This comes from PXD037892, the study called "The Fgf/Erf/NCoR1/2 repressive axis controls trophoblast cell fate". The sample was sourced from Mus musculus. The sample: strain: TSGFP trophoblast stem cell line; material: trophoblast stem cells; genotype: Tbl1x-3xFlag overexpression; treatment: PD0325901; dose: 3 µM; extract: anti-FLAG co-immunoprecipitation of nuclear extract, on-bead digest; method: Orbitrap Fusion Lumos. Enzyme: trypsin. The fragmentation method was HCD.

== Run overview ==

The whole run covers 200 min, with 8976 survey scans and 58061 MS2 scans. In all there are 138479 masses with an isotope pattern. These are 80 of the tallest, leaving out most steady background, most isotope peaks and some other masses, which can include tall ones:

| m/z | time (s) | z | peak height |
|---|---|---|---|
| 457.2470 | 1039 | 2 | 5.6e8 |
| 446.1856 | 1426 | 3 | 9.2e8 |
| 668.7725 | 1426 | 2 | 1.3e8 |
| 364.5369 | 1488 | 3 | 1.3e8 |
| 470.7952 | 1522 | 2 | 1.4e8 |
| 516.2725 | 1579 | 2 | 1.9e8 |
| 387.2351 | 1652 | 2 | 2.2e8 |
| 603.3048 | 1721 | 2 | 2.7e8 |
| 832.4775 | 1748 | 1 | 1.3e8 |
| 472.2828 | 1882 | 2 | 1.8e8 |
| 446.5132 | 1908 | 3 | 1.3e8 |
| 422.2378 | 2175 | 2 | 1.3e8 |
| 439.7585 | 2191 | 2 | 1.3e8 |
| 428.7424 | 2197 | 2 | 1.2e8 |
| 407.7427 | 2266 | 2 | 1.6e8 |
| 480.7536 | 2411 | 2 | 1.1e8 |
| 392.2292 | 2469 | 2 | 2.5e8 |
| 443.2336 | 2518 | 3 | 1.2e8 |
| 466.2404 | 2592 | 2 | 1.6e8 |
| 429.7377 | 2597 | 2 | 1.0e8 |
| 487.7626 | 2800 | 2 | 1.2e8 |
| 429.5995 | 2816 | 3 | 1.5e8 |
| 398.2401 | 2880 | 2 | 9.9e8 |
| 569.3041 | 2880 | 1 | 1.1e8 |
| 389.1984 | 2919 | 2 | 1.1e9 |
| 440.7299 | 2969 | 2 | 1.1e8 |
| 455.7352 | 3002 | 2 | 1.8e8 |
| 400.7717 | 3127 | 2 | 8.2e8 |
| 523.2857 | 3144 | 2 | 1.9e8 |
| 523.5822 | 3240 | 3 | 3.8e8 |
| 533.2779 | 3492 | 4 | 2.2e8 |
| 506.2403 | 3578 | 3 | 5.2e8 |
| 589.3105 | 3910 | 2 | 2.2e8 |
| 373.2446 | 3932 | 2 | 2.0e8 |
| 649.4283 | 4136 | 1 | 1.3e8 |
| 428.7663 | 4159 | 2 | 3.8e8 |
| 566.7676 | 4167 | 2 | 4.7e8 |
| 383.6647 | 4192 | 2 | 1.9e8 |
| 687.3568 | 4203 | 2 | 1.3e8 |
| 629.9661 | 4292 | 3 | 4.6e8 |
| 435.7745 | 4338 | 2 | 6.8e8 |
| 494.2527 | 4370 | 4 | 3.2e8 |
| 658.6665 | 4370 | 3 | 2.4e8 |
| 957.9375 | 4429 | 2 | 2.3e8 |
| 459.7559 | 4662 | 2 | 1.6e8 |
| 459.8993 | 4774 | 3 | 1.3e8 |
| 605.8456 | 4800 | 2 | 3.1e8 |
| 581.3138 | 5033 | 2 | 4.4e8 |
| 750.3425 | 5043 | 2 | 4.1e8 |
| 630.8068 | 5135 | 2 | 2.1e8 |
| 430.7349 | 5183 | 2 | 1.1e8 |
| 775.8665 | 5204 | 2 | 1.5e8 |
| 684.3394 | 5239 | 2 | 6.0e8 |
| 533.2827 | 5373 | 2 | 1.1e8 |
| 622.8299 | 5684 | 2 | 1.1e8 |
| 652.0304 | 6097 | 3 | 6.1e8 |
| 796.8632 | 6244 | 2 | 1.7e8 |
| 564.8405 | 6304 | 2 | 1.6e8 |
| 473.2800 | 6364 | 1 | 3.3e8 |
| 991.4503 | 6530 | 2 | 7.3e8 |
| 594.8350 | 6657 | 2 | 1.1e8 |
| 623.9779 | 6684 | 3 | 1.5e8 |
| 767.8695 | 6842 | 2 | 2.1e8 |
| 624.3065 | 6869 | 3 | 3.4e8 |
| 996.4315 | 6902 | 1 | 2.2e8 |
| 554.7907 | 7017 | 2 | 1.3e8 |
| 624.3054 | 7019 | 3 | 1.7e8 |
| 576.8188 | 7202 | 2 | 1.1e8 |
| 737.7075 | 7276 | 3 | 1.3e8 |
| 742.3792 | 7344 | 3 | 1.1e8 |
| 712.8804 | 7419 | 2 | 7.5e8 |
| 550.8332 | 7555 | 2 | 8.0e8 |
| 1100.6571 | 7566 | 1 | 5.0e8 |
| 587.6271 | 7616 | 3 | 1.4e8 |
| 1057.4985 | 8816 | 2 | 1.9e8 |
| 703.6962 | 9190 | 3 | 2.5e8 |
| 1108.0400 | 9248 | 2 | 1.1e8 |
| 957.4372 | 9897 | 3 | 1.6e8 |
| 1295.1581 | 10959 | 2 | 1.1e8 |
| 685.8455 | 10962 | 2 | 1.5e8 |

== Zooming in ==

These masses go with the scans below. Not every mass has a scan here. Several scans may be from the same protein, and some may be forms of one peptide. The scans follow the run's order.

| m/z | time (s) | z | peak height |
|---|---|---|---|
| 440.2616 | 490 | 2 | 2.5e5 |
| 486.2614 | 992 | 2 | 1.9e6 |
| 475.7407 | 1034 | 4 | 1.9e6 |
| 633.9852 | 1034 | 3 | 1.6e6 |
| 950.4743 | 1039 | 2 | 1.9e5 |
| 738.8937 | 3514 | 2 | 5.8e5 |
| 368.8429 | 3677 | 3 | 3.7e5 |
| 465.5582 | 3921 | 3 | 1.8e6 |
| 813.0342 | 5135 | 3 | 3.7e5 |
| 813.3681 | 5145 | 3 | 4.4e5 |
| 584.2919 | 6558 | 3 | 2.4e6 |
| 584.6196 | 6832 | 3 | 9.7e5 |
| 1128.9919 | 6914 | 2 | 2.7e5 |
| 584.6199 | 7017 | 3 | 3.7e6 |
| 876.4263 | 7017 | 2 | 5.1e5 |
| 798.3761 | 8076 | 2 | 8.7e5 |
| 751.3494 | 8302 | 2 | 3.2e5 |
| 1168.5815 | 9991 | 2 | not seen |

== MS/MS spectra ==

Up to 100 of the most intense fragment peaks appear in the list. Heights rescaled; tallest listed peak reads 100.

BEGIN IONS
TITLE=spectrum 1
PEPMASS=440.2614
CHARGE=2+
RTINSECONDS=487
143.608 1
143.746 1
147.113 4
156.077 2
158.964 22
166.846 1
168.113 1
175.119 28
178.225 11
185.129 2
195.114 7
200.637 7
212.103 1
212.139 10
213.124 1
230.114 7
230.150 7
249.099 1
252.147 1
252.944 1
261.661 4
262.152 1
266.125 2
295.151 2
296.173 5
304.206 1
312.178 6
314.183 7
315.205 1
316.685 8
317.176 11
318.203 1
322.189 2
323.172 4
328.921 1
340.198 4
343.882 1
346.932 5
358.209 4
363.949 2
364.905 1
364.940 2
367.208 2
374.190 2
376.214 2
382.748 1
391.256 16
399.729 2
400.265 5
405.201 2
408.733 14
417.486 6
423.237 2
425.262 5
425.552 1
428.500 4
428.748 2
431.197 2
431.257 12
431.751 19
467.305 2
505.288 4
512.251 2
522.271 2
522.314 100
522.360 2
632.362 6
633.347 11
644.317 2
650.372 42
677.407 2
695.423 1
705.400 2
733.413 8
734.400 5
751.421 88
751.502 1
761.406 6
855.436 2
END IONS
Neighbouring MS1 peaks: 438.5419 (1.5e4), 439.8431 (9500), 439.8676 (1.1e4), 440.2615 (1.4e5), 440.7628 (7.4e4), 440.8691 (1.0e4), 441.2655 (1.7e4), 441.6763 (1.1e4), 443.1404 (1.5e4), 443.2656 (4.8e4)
Annotated peaks:
175.119 → y1
312.178 → y2
425.262 → y3
522.314 → y4
261.661 → y4^2+
650.372 → y5
751.421 → y6
376.214 → y6^2+
230.150 → b2
358.209 → b3
705.400 → b6
295.151 → y2-NH3
505.288 → y4-NH3
633.347 → y5-NH3
317.176 → y5-NH3^2+
733.413 → y6-H2O
734.400 → y6-NH3
367.208 → y6-H2O^2+
212.139 → b2-H2O
213.124 → b2-NH3
340.198 → b3-H2O
677.407 → a6
431.257 → parent-H2O^2+
431.751 → parent-NH3^2+
212.103 → internal-TQ-H2O
230.114 → internal-TQ
Hits:
- KTQPLHR, probability 99%

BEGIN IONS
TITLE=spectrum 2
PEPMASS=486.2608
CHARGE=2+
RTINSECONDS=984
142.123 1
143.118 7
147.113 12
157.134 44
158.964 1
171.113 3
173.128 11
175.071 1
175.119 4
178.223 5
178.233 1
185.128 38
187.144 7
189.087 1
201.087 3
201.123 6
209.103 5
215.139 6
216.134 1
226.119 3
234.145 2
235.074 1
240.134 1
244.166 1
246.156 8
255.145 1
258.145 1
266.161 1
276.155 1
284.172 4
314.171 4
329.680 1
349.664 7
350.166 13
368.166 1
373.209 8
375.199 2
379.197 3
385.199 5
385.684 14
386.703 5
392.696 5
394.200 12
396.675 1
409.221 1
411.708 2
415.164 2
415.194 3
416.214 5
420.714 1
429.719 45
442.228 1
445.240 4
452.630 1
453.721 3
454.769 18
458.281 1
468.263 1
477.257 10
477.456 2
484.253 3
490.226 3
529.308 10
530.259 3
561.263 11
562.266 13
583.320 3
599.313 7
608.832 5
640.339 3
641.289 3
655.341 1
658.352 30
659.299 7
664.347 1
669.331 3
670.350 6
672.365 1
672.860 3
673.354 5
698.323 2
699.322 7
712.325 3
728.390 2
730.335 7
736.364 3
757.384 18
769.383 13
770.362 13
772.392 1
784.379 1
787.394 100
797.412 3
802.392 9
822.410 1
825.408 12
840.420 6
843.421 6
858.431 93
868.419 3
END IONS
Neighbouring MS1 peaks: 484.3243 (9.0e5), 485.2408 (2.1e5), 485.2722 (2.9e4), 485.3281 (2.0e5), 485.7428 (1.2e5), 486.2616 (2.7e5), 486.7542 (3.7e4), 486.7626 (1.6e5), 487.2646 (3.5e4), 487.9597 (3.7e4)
Annotated peaks:
147.113 → y1
276.155 → y2
373.209 → y3
529.308 → y4
658.352 → y5
329.680 → y5^2+
787.394 → y6
394.200 → y6^2+
858.431 → y7
429.719 → y7^2+
185.128 → b2
314.171 → b3
599.313 → b5
825.408 → b7
258.145 → y2-H2O
640.339 → y5-H2O
769.383 → y6-H2O
770.362 → y6-NH3
385.199 → y6-H2O^2+
385.684 → y6-NH3^2+
840.420 → y7-H2O
420.714 → y7-H2O^2+
157.134 → a2
797.412 → a7
477.257 → parent-H2O^2+
201.087 → internal-AE
415.194 → internal-EER
Hits:
- LAEERPEK, probability 99%
Probably mixed in: SLAHADEAR/2 at m/z 485.24, with y1 175.119, b2 201.123, y2 246.156, y3 375.199, b4 409.221, y4 490.226, y5 561.263, y6 698.323

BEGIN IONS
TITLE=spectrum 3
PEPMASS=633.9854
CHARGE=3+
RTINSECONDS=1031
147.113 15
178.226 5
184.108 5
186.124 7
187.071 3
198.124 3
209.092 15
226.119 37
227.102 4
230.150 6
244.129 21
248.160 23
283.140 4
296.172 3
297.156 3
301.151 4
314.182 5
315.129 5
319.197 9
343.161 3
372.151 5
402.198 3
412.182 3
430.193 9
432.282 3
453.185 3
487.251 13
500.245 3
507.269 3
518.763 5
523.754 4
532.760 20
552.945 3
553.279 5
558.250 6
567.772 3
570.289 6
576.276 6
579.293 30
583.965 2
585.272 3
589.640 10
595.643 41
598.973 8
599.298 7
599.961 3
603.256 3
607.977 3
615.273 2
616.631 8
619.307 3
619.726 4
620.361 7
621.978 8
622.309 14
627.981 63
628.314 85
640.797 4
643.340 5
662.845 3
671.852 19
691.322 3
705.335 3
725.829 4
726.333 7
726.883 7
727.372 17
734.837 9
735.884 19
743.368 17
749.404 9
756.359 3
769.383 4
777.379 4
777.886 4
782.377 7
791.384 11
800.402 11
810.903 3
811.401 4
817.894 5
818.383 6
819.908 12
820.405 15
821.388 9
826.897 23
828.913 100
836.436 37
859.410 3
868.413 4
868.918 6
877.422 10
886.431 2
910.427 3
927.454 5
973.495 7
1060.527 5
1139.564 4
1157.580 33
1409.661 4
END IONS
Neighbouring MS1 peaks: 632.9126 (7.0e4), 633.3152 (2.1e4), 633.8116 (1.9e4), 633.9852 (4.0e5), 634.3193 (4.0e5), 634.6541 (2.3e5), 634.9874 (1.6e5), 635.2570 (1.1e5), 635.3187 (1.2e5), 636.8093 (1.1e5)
Annotated peaks:
147.113 → y1
248.160 → y2
319.197 → y3
432.282 → y4
620.361 → y6
749.404 → y7
836.436 → y8
973.495 → y9
487.251 → y9^2+
1060.527 → y10
1157.580 → y11
579.293 → y11^2+
643.340 → y12^2+
671.852 → y13^2+
735.884 → y14^2+
800.402 → y15^2+
828.913 → y16^2+
552.945 → y16^3+
595.643 → y17^3+
244.129 → b2
301.151 → b3
430.193 → b4
558.250 → b5
615.273 → b6
743.368 → b7
927.454 → b9
532.760 → b10^2+
576.276 → b11^2+
640.797 → b12^2+
691.322 → b13^2+
734.837 → b14^2+
791.384 → b15^2+
826.897 → b16^2+
877.422 → b17^2+
230.150 → y2-H2O
1139.564 → y11-H2O
570.289 → y11-H2O^2+
662.845 → y13-H2O^2+
726.883 → y14-H2O^2+
727.372 → y14-NH3^2+
819.908 → y16-H2O^2+
820.405 → y16-NH3^2+
226.119 → b2-H2O
227.102 → b2-NH3
283.140 → b3-H2O
412.182 → b4-H2O
910.427 → b9-NH3
523.754 → b10-H2O^2+
725.829 → b14-H2O^2+
782.377 → b15-H2O^2+
817.894 → b16-H2O^2+
818.383 → b16-NH3^2+
868.413 → b17-H2O^2+
402.198 → a4
627.981 → parent-H2O^3+
628.314 → parent-NH3^3+
186.124 → internal-KG
187.071 → internal-GE
314.182 → internal-QGK
315.129 → internal-GEQ
372.151 → internal-GEQG
553.279 → y16^3+ M+1
726.333 → b14-H2O^2+ M+1
868.918 → b17-H2O^2+ M+1
Hits:
- DKGEQGKPSHSETSLATK, probability 99%

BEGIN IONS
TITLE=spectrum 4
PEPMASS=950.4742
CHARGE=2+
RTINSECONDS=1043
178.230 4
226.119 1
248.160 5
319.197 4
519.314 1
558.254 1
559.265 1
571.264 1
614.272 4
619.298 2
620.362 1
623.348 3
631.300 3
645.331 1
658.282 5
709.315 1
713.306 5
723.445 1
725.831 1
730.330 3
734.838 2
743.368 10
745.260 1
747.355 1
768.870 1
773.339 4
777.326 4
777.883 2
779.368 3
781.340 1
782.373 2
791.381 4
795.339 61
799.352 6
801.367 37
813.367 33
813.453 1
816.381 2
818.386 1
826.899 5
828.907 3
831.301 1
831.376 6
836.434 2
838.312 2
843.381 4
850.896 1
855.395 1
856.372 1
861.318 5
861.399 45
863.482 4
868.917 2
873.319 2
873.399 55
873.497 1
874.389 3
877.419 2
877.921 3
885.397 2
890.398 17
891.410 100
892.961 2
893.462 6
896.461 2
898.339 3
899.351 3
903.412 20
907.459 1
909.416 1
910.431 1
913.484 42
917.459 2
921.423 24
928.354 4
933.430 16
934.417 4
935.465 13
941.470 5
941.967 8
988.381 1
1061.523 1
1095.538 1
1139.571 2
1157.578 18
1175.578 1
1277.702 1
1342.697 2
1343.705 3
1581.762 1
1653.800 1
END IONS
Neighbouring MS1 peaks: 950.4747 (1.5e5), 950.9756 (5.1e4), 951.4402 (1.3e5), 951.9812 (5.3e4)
The same neutral mass as scan 3, at another charge and at about the same time. Shared peaks include scan 3's b16^2+, b17^2+, y2, y3, y6, y8, y11 and y16^2+.
Annotated peaks:
248.160 → y2
319.197 → y3
519.314 → y5
620.362 → y6
836.434 → y8
1157.578 → y11
1342.697 → y13
828.907 → y16^2+
892.961 → y17^2+
558.254 → b5
743.368 → b7
734.838 → b14^2+
1581.762 → b15
791.381 → b15^2+
826.899 → b16^2+
877.419 → b17^2+
1139.571 → y11-H2O
226.119 → b2-H2O
910.431 → b9-NH3
725.831 → b14-H2O^2+
782.373 → b15-H2O^2+
818.386 → b16-NH3^2+
941.470 → parent-H2O^2+
941.967 → parent-NH3^2+
877.921 → b17^2+ M+1
1343.705 → y13 M+1
Hits:
- DKGEQGKPSHSETSLATK, probability 90%

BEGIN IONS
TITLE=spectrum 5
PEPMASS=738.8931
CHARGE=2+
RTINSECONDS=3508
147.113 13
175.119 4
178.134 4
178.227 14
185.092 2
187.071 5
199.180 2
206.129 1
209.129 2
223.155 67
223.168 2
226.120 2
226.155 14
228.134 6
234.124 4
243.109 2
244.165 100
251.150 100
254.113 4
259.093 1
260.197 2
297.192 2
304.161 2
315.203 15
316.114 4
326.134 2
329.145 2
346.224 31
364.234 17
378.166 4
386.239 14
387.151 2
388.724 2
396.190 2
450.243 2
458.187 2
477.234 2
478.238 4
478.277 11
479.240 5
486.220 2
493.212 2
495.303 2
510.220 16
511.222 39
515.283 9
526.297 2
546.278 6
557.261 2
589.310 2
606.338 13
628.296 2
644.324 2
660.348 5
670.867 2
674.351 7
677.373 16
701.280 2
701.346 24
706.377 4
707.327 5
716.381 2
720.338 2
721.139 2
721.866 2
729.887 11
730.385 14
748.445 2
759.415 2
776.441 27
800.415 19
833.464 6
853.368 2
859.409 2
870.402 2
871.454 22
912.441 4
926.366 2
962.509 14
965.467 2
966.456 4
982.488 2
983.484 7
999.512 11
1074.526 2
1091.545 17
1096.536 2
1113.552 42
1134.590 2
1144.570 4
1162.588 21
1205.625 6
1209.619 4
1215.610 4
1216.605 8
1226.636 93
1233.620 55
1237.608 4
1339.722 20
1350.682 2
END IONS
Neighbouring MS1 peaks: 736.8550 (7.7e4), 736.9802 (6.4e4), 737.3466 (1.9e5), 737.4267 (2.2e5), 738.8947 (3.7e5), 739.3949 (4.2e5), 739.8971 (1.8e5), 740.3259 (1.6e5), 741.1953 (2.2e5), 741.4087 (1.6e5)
Annotated peaks:
147.113 → y1
244.165 → y2
315.203 → y3
386.239 → y4
515.283 → y5
644.324 → y6
701.346 → y7
800.415 → y8
871.454 → y9
999.512 → y10
1113.552 → y11
1226.636 → y12
1339.722 → y13
251.150 → b2
364.234 → b3
478.277 → b4
606.338 → b5
677.373 → b6
776.441 → b7
388.724 → b7^2+
833.464 → b8
962.509 → b9
1091.545 → b10
546.278 → b10^2+
1162.588 → b11
1233.620 → b12
226.155 → y2-H2O
297.192 → y3-H2O
982.488 → y10-NH3
1096.536 → y11-NH3
1209.619 → y12-NH3
346.224 → b3-H2O
589.310 → b5-NH3
660.348 → b6-NH3
759.415 → b7-NH3
1074.526 → b10-NH3
1144.570 → b11-H2O
1215.610 → b12-H2O
1216.605 → b12-NH3
223.155 → a2
748.445 → a7
1134.590 → a11
1205.625 → a12
729.887 → parent-H2O^2+
730.385 → parent-NH3^2+
187.071 → internal-GE
228.134 → internal-LN
243.109 → internal-NQ
259.093 → internal-EE
316.114 → internal-GEE
387.151 → internal-GEEA
Hits:
- HLLNQAVGEEAAPK, probability 99%

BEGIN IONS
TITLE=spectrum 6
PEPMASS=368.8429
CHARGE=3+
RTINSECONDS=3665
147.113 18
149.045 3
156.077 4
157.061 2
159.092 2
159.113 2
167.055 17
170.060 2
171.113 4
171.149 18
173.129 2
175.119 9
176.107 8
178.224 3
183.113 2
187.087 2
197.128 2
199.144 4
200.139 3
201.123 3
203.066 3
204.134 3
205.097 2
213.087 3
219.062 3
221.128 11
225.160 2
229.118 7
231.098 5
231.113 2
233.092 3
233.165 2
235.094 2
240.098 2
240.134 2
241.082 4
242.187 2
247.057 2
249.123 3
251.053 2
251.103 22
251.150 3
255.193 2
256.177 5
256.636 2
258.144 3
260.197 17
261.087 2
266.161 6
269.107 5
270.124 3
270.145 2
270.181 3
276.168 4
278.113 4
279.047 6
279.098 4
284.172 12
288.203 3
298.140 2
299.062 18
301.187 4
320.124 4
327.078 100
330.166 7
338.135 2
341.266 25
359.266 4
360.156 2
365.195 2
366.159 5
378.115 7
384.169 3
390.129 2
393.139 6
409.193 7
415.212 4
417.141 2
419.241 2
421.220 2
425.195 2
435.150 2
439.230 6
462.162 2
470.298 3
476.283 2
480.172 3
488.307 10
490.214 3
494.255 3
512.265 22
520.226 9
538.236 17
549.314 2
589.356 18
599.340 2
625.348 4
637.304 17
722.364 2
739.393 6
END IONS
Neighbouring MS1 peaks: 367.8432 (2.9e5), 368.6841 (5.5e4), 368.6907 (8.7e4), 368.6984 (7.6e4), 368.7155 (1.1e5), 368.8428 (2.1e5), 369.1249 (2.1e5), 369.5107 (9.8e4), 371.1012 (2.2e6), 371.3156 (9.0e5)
Annotated peaks:
147.113 → y1
284.172 → y2
415.212 → y3
512.265 → y4
256.636 → y4^2+
625.348 → y5
739.393 → y6
203.066 → b2
480.172 → b4
266.161 → y2-H2O
494.255 → y4-H2O
722.364 → y6-NH3
462.162 → b4-H2O
338.135 → a3
Hits:
- SN(deam)YNLPMHK, probability 90%

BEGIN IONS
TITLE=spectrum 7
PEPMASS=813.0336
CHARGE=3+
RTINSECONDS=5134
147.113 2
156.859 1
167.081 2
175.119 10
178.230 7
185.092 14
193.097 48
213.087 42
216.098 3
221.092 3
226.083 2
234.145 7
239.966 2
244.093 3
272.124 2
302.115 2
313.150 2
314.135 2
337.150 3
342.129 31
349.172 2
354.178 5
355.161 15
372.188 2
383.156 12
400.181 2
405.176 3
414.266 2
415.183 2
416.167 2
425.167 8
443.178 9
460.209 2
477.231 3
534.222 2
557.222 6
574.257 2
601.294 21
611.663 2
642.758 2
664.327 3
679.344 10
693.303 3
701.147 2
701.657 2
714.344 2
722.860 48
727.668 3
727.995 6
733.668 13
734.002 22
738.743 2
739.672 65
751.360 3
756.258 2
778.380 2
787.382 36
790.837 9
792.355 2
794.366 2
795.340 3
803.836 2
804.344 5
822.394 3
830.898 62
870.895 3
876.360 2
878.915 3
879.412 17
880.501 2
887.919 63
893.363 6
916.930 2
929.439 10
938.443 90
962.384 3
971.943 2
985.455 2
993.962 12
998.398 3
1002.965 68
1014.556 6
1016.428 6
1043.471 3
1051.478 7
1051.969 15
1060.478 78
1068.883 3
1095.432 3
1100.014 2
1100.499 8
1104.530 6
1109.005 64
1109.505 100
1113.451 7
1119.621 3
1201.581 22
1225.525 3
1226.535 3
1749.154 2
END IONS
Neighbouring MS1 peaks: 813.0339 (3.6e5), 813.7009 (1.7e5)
Annotated peaks:
175.119 → y1
664.327 → y5
751.360 → y6
879.412 → y7
1104.530 → y9
1201.581 → y10
601.294 → y10^2+
679.344 → y11^2+
722.860 → y12^2+
787.382 → y13^2+
830.898 → y14^2+
887.919 → y15^2+
938.443 → y16^2+
1002.965 → y17^2+
1060.478 → y18^2+
1109.005 → y19^2+
739.672 → y19^3+
221.092 → b2
714.344 → y12-NH3^2+
778.380 → y13-H2O^2+
878.915 → y15-H2O^2+
929.439 → y16-H2O^2+
993.962 → y17-H2O^2+
1051.478 → y18-H2O^2+
1051.969 → y18-NH3^2+
1100.499 → y19-NH3^2+
193.097 → a2
185.092 → internal-PD-CO
213.087 → internal-PD
216.098 → internal-TN
342.129 → internal-PDE
354.178 → internal-PQQ
443.178 → internal-PDET
557.222 → internal-PDETN
1109.505 → y19^2+ M+1
Hits:
- GYPDETNSESRPPQQSC(mmts)VLQR, probability 99%

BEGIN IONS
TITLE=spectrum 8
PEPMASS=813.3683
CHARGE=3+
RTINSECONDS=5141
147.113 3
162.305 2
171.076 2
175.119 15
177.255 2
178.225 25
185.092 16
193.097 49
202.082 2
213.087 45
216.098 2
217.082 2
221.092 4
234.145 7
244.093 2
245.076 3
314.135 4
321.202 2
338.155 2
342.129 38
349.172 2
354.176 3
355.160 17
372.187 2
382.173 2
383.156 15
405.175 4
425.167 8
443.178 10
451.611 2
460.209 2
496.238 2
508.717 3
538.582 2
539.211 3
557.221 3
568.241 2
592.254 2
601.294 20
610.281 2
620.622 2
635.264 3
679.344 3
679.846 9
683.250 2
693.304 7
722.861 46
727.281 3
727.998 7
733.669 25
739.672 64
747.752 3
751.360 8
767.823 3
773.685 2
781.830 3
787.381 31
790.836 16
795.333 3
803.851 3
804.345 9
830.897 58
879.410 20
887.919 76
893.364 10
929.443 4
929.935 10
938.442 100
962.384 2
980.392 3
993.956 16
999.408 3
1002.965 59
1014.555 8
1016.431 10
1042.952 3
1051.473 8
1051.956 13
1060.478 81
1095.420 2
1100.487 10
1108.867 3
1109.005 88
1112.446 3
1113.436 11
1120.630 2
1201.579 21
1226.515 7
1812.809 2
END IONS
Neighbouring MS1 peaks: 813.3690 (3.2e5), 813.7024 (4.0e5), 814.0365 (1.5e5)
Annotated peaks:
175.119 → y1
751.360 → y6
879.410 → y7
1201.579 → y10
601.294 → y10^2+
679.344 → y11^2+
722.861 → y12^2+
787.381 → y13^2+
830.897 → y14^2+
887.919 → y15^2+
938.442 → y16^2+
1002.965 → y17^2+
1060.478 → y18^2+
1109.005 → y19^2+
739.672 → y19^3+
221.092 → b2
929.443 → y16-H2O^2+
929.935 → y16-NH3^2+
993.956 → y17-H2O^2+
1051.473 → y18-H2O^2+
1051.956 → y18-NH3^2+
1100.487 → y19-NH3^2+
193.097 → a2
185.092 → internal-PD-CO
202.082 → internal-NS
213.087 → internal-PD
216.098 → internal-TN
217.082 → internal-SE
245.076 → internal-DE
342.129 → internal-PDE
354.176 → internal-PQQ
443.178 → internal-PDET
557.221 → internal-PDETN
679.846 → y11^2+ M+1
Hits:
- GYPDETNSESRPPQQSC(mmts)VLQR selected as M+1, probability 99%

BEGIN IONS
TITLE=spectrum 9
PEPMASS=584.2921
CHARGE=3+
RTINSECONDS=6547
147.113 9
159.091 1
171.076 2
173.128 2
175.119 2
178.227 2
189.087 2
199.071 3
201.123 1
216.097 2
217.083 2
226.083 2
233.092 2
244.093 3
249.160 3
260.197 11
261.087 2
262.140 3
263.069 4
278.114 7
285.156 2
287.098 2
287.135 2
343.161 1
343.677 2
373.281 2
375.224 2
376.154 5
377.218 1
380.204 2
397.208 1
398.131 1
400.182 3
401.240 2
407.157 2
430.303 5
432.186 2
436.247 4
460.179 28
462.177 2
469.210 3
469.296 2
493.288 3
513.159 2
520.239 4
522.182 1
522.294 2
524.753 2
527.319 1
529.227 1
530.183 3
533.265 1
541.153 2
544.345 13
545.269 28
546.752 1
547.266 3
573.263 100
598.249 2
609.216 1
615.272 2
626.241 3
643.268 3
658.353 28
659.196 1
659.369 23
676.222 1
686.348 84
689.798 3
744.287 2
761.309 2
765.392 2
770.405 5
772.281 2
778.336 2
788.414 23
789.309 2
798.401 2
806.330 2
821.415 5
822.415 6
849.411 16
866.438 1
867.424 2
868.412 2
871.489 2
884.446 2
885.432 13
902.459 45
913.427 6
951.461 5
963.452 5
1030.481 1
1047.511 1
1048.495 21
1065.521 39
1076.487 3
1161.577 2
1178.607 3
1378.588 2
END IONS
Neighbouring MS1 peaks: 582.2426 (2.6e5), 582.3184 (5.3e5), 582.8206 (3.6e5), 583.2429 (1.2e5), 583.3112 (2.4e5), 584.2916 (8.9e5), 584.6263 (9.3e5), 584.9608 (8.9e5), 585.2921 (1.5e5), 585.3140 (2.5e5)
Annotated peaks:
147.113 → y1
260.197 → y2
373.281 → y3
430.303 → y4
544.345 → y5
659.369 → y6
788.414 → y7
902.459 → y8
1065.521 → y9
533.265 → y9^2+
1178.607 → y10
460.179 → b4
573.263 → b5
287.135 → b5^2+
686.348 → b6
343.677 → b6^2+
849.411 → b7
963.452 → b8
546.752 → b9^2+
1378.588 → b12
689.798 → b12^2+
527.319 → y5-NH3
770.405 → y7-H2O
884.446 → y8-H2O
885.432 → y8-NH3
1047.511 → y9-H2O
1048.495 → y9-NH3
524.753 → y9-NH3^2+
1161.577 → y10-NH3
432.186 → a4
545.269 → a5
658.353 → a6
821.415 → a7
216.097 → internal-NE-CO
226.083 → internal-NE-H2O
244.093 → internal-NE
278.114 → internal-YN
285.156 → internal-NGI
287.098 → internal-DNG
400.182 → internal-DNGI
407.157 → internal-YNE
520.239 → internal-IYNE
522.182 → internal-YNED
Hits:
- RGPC(mmts)IIYNEDNGIIK, probability 99%

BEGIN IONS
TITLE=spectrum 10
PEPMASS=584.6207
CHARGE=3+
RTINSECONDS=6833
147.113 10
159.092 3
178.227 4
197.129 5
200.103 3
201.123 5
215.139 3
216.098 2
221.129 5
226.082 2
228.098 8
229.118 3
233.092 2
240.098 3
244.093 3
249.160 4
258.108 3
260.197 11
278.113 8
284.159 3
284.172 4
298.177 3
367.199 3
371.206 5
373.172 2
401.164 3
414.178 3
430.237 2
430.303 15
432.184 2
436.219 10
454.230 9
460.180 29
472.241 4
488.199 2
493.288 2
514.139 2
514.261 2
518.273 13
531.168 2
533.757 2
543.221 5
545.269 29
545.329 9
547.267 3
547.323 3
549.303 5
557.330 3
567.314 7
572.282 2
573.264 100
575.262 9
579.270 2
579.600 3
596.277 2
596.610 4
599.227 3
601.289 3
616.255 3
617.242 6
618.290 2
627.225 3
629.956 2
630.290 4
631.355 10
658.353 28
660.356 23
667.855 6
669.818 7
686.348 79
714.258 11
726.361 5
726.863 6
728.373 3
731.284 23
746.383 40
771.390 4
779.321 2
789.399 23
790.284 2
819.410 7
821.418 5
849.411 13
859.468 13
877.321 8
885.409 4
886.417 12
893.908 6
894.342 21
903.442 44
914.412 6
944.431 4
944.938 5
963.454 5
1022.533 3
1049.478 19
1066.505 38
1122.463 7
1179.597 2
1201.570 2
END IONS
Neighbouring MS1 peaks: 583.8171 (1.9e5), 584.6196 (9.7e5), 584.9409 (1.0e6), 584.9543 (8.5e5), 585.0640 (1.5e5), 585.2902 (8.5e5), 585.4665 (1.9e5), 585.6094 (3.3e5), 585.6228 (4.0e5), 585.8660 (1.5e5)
Relative to scan 9, the neutral mass is about 0.99 Da heavier. The peaks in common include scan 9's b4, b5, b6, b7, b8, y1, y2 and y4. Moved by the same mass: that scan's y5 to 545.329, y6 to 660.356, y7 to 789.399, y8 to 903.442, y9 to 1066.505.
Annotated peaks:
147.113 → y1
260.197 → y2
430.303 → y4
545.329 → y5
660.356 → y6
789.399 → y7
903.442 → y8
1066.505 → y9
533.757 → y9^2+
1179.597 → y10
460.180 → b4
573.264 → b5
686.348 → b6
849.411 → b7
963.454 → b8
771.390 → y7-H2O
886.417 → y8-NH3
1049.478 → y9-NH3
432.184 → a4
545.269 → a5
658.353 → a6
821.418 → a7
216.098 → internal-NE-CO
226.082 → internal-NE-H2O
244.093 → internal-NE
278.113 → internal-YN
401.164 → internal-DN(deam)GI
Hits:
- RGPC(mmts)IIYNEDN(deam)GIIK, probability 99%

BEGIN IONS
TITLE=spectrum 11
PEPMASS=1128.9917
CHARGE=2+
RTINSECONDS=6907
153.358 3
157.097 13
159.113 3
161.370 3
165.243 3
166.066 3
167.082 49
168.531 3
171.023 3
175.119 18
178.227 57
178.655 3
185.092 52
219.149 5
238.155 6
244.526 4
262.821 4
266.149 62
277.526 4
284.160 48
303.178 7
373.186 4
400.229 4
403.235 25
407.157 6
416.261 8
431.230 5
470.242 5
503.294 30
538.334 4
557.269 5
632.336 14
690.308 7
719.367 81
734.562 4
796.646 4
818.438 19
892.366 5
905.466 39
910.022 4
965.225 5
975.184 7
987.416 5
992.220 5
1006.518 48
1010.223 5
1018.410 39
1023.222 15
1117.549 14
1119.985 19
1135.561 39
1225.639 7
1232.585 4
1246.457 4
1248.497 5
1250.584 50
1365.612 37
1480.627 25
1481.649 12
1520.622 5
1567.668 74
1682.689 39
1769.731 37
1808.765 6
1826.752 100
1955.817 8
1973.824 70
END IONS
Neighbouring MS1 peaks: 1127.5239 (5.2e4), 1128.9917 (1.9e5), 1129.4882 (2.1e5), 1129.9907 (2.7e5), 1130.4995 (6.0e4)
Annotated peaks:
175.119 → y1
303.178 → y2
416.261 → y3
503.294 → y4
632.336 → y5
719.367 → y6
818.438 → y7
905.466 → y8
1006.518 → y9
1135.561 → y10
1250.584 → y11
1365.612 → y12
1480.627 → y13
1567.668 → y14
1682.689 → y15
1769.731 → y16
1826.752 → y17
1973.824 → y18
987.416 → y18^2+
185.092 → b2
284.160 → b3
431.230 → b4
690.308 → b7
892.366 → b9
1117.549 → y10-H2O
1232.585 → y11-H2O
1955.817 → y18-H2O
167.082 → b2-H2O
266.149 → b3-H2O
470.242 → b5-H2O
557.269 → b6-H2O
157.097 → a2
403.235 → a4
1119.985 → parent-H2O^2+
407.157 → internal-FGSD
Hits:
- PSVFGSDSDDDETSVSESLQR, probability 99%

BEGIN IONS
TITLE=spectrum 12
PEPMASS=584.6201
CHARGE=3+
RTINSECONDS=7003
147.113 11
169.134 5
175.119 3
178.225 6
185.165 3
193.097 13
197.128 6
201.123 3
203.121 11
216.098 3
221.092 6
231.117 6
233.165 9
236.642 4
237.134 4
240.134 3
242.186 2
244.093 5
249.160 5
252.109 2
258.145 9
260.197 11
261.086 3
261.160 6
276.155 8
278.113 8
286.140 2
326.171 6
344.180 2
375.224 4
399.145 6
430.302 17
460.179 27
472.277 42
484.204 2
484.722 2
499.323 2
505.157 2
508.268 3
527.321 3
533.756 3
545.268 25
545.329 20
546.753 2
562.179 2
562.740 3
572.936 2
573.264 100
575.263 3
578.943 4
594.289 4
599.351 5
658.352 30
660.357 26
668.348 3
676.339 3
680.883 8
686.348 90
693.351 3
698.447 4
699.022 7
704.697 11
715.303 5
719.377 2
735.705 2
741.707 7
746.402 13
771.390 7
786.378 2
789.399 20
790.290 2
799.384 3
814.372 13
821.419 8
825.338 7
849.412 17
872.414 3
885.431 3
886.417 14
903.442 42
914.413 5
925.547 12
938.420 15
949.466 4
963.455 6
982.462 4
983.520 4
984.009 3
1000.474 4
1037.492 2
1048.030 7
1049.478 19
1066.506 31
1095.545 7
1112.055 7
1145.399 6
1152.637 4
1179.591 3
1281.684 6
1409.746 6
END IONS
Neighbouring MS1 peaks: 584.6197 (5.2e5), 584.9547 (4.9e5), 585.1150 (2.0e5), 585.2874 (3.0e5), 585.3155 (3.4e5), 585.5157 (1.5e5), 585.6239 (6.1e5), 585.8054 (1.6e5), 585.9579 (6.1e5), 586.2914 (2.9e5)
Same precursor as scan 10, but 3 min later. Shared peaks include scan 10's y4, y5, y6, y7, y8, y9, y9^2+ and y10.
Annotated peaks:
147.113 → y1
260.197 → y2
430.302 → y4
545.329 → y5
660.357 → y6
789.399 → y7
903.442 → y8
1066.506 → y9
533.756 → y9^2+
1179.591 → y10
460.179 → b4
573.264 → b5
686.348 → b6
849.412 → b7
963.455 → b8
546.753 → b9^2+
242.186 → y2-H2O
771.390 → y7-H2O
885.431 → y8-H2O
886.417 → y8-NH3
1049.478 → y9-NH3
545.268 → a5
658.352 → a6
821.419 → a7
578.943 → parent-NH3^3+
216.098 → internal-NE-CO
244.093 → internal-NE
278.113 → internal-YN
286.140 → internal-N(deam)GI
Hits:
- RGPC(mmts)IIYNEDN(deam)GIIK, probability 99%

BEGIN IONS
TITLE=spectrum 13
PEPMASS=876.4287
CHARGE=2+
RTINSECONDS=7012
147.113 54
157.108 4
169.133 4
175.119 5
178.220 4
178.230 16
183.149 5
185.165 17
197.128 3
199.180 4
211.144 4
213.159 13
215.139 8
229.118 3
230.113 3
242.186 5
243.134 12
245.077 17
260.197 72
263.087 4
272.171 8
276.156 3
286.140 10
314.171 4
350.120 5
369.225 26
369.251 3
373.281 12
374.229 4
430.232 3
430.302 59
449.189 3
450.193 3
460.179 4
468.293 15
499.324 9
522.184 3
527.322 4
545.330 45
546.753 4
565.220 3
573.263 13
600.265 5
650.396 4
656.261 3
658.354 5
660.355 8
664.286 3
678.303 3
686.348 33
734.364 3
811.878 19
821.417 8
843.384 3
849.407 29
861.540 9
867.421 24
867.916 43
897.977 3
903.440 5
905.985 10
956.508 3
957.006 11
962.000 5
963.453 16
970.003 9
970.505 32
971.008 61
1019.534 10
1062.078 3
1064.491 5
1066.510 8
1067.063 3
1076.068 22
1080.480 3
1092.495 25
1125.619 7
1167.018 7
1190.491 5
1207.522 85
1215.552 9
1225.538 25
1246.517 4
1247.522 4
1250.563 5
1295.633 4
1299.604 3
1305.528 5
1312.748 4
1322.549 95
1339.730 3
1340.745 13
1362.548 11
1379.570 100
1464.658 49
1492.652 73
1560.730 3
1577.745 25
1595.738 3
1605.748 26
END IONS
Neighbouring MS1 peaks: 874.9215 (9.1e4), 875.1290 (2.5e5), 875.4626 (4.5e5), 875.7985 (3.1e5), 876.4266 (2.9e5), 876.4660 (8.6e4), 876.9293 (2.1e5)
Same neutral mass as scan 10, at another charge, but 3 min later. The peaks in common include that scan's b8, y1, y2, y4, y5, y6, y8 and y9.
Annotated peaks:
147.113 → y1
260.197 → y2
373.281 → y3
430.302 → y4
545.330 → y5
660.355 → y6
903.440 → y8
1066.510 → y9
1595.738 → y14
460.179 → b4
573.263 → b5
686.348 → b6
849.407 → b7
963.453 → b8
1092.495 → b9
546.753 → b9^2+
1207.522 → b10
1322.549 → b11
1379.570 → b12
1492.652 → b13
1605.748 → b14
242.186 → y2-H2O
1577.745 → y14-H2O
1190.491 → b10-NH3
1305.528 → b11-NH3
1362.548 → b12-NH3
658.354 → a6
821.417 → a7
1464.658 → a13
867.421 → parent-H2O^2+
867.916 → parent-NH3^2+
245.077 → internal-ED
263.087 → internal-C(mmts)I
286.140 → internal-N(deam)GI
522.184 → internal-YNED
Hits:
- RGPC(mmts)IIYNEDN(deam)GIIK, probability 99%

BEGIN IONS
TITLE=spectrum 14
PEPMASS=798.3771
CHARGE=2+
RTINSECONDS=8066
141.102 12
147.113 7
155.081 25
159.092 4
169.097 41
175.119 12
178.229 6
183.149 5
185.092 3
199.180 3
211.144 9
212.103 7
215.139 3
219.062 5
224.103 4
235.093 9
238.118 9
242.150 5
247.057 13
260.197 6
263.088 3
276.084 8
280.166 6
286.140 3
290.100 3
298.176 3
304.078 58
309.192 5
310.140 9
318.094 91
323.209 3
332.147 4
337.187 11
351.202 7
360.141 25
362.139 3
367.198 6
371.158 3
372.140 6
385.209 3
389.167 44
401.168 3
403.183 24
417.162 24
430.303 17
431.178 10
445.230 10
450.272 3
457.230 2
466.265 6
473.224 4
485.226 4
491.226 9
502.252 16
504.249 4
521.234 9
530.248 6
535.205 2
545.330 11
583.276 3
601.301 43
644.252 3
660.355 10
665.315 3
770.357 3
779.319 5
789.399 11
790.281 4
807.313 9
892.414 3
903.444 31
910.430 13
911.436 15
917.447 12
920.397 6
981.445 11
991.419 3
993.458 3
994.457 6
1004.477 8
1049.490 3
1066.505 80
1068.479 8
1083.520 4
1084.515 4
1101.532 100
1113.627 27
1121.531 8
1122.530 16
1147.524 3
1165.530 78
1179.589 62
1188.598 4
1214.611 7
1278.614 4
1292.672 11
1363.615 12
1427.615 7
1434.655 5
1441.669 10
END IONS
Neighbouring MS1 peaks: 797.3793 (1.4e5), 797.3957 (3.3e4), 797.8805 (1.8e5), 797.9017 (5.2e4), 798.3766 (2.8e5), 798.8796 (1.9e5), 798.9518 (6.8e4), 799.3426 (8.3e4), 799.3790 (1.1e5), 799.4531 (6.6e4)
Relative to scan 12, the neutral mass is about 156.10 Da lighter. Recurring here: scan 12's y2, y4, y5, y6, y7, y8, y9 and y10. Shifted by that mass: that scan's b4 to 304.078 (b3 here), b5 to 417.162 (b4 here), b6 to 530.248 (b5 here).
Annotated peaks:
147.113 → y1
260.197 → y2
430.303 → y4
545.330 → y5
660.355 → y6
789.399 → y7
903.444 → y8
1066.505 → y9
1179.589 → y10
1292.672 → y11
1441.669 → y12
155.081 → b2
304.078 → b3
417.162 → b4
530.248 → b5
276.084 → a3
389.167 → a4
502.252 → a5
286.140 → internal-N(deam)GI
360.141 → internal-PC(mmts)I
401.168 → internal-DN(deam)GI
473.224 → internal-PC(mmts)II
Hits:
- GPC(mmts)IIYNEDN(deam)GIIK, probability 99%

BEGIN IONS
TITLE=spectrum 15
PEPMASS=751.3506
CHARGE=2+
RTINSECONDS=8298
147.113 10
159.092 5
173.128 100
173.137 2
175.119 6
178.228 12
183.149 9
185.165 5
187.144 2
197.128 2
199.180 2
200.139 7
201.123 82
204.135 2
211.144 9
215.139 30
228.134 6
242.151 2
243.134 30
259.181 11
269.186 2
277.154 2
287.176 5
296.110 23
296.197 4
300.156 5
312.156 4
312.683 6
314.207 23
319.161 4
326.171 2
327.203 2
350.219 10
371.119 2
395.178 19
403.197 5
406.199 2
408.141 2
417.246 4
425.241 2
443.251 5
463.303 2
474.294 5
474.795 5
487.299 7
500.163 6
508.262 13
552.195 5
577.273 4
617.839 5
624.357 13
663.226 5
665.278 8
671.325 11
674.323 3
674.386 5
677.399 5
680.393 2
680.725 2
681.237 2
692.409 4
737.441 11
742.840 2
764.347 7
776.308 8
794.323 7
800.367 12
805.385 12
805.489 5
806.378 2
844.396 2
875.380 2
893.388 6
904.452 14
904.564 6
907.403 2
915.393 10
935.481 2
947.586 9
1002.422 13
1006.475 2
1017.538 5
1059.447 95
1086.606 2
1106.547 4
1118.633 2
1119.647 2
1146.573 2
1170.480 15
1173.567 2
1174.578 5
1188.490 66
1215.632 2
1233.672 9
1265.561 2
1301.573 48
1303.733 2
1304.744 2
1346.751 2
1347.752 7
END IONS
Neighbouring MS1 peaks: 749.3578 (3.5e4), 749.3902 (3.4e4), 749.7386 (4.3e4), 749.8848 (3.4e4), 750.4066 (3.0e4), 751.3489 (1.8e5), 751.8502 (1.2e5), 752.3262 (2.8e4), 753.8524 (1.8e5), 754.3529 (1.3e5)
Annotated peaks:
147.113 → y1
296.110 → y2
395.178 → y3
508.262 → y4
671.325 → y5
800.367 → y6
915.393 → y7
1002.422 → y8
1059.447 → y9
1188.490 → y10
1301.573 → y11
201.123 → b2
314.207 → b3
443.251 → b4
1170.480 → y10-H2O
296.197 → b3-H2O
425.241 → b4-H2O
173.128 → a2
742.840 → parent-NH3^2+
215.139 → internal-LE-CO
243.134 → internal-LE
277.154 → internal-YL
300.156 → internal-LEG
406.199 → internal-EYL
408.141 → internal-DEY
Hits:
- SILEGSDEYLVC(mmts)K, probability 99%

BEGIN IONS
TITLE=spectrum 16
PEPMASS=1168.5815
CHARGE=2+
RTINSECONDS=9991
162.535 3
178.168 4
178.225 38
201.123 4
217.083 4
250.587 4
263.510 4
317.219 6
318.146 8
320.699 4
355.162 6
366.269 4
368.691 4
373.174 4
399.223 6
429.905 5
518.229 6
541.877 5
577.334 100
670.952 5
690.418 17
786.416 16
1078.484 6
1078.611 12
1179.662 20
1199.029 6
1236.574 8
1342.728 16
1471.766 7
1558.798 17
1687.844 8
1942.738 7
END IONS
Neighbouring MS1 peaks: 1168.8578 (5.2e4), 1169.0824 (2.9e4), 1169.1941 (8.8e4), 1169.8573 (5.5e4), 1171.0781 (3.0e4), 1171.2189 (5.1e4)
Annotated peaks:
317.219 → y3
577.334 → y5
690.418 → y6
1078.611 → y10
1179.662 → y11
1342.728 → y12
1471.766 → y13
1558.798 → y14
1687.844 → y15
399.223 → b4
201.123 → a2
217.083 → internal-ES
318.146 → internal-PYG
373.174 → internal-DIGS
Hits:
- LDIGSYESEYTSSTLLPYGIK, probability 99%

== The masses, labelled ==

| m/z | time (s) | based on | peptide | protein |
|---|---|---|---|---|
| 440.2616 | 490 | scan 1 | KTQPLHR | Nsrp1 |
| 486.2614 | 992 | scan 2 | LAEERPEK | Nsrp1 |
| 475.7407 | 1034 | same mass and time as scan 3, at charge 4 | DKGEQGKPSHSETSLATK | Nsrp1 |
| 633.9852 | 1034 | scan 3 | DKGEQGKPSHSETSLATK | Nsrp1 |
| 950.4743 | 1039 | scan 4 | DKGEQGKPSHSETSLATK | Nsrp1 |
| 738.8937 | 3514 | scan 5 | HLLNQAVGEEAAPK | Nsrp1 |
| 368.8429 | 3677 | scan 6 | SN(deam)YNLPMHK | Rpl4 |
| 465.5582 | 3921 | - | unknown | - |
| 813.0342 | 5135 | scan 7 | GYPDETNSESRPPQQSC(mmts)VLQR | Nsrp1 |
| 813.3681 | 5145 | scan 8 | GYPDETNSESRPPQQSC(mmts)VLQR selected as M+1 | Nsrp1 |
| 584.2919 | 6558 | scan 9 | RGPC(mmts)IIYNEDNGIIK | Rpl4 |
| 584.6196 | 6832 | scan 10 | RGPC(mmts)IIYNEDN(deam)GIIK | Rpl4 |
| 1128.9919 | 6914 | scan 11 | PSVFGSDSDDDETSVSESLQR | Nsrp1 |
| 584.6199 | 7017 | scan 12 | RGPC(mmts)IIYNEDN(deam)GIIK | Rpl4 |
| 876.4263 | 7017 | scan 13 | RGPC(mmts)IIYNEDN(deam)GIIK | Rpl4 |
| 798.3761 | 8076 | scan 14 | GPC(mmts)IIYNEDN(deam)GIIK | Rpl4 |
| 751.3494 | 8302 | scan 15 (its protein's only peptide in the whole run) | SILEGSDEYLVC(mmts)K | VH7183-DSP2-JH3-CH1 protein (Q65ZL8) (rests on one peptide) |
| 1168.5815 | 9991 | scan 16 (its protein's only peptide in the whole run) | LDIGSYESEYTSSTLLPYGIK | Eomes (rests on one peptide) |

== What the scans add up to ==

- Scans 1, 2, 3, 4, 5, 7, 8 and 11: 6 peptides of Nuclear speckle splicing regulatory protein 1 (Nsrp1, Q5NCR9). These scans cover residues 15-21, 26-46, 185-198, 215-235, 466-483 and 486-493 of its 542 residues.
- Scans 6, 9, 10, 12, 13 and 14: 3 peptides of Large ribosomal subunit protein uL4 (Rpl4, Q9D8E6). These scans cover residues 205-219 and 275-283 of its 419 residues.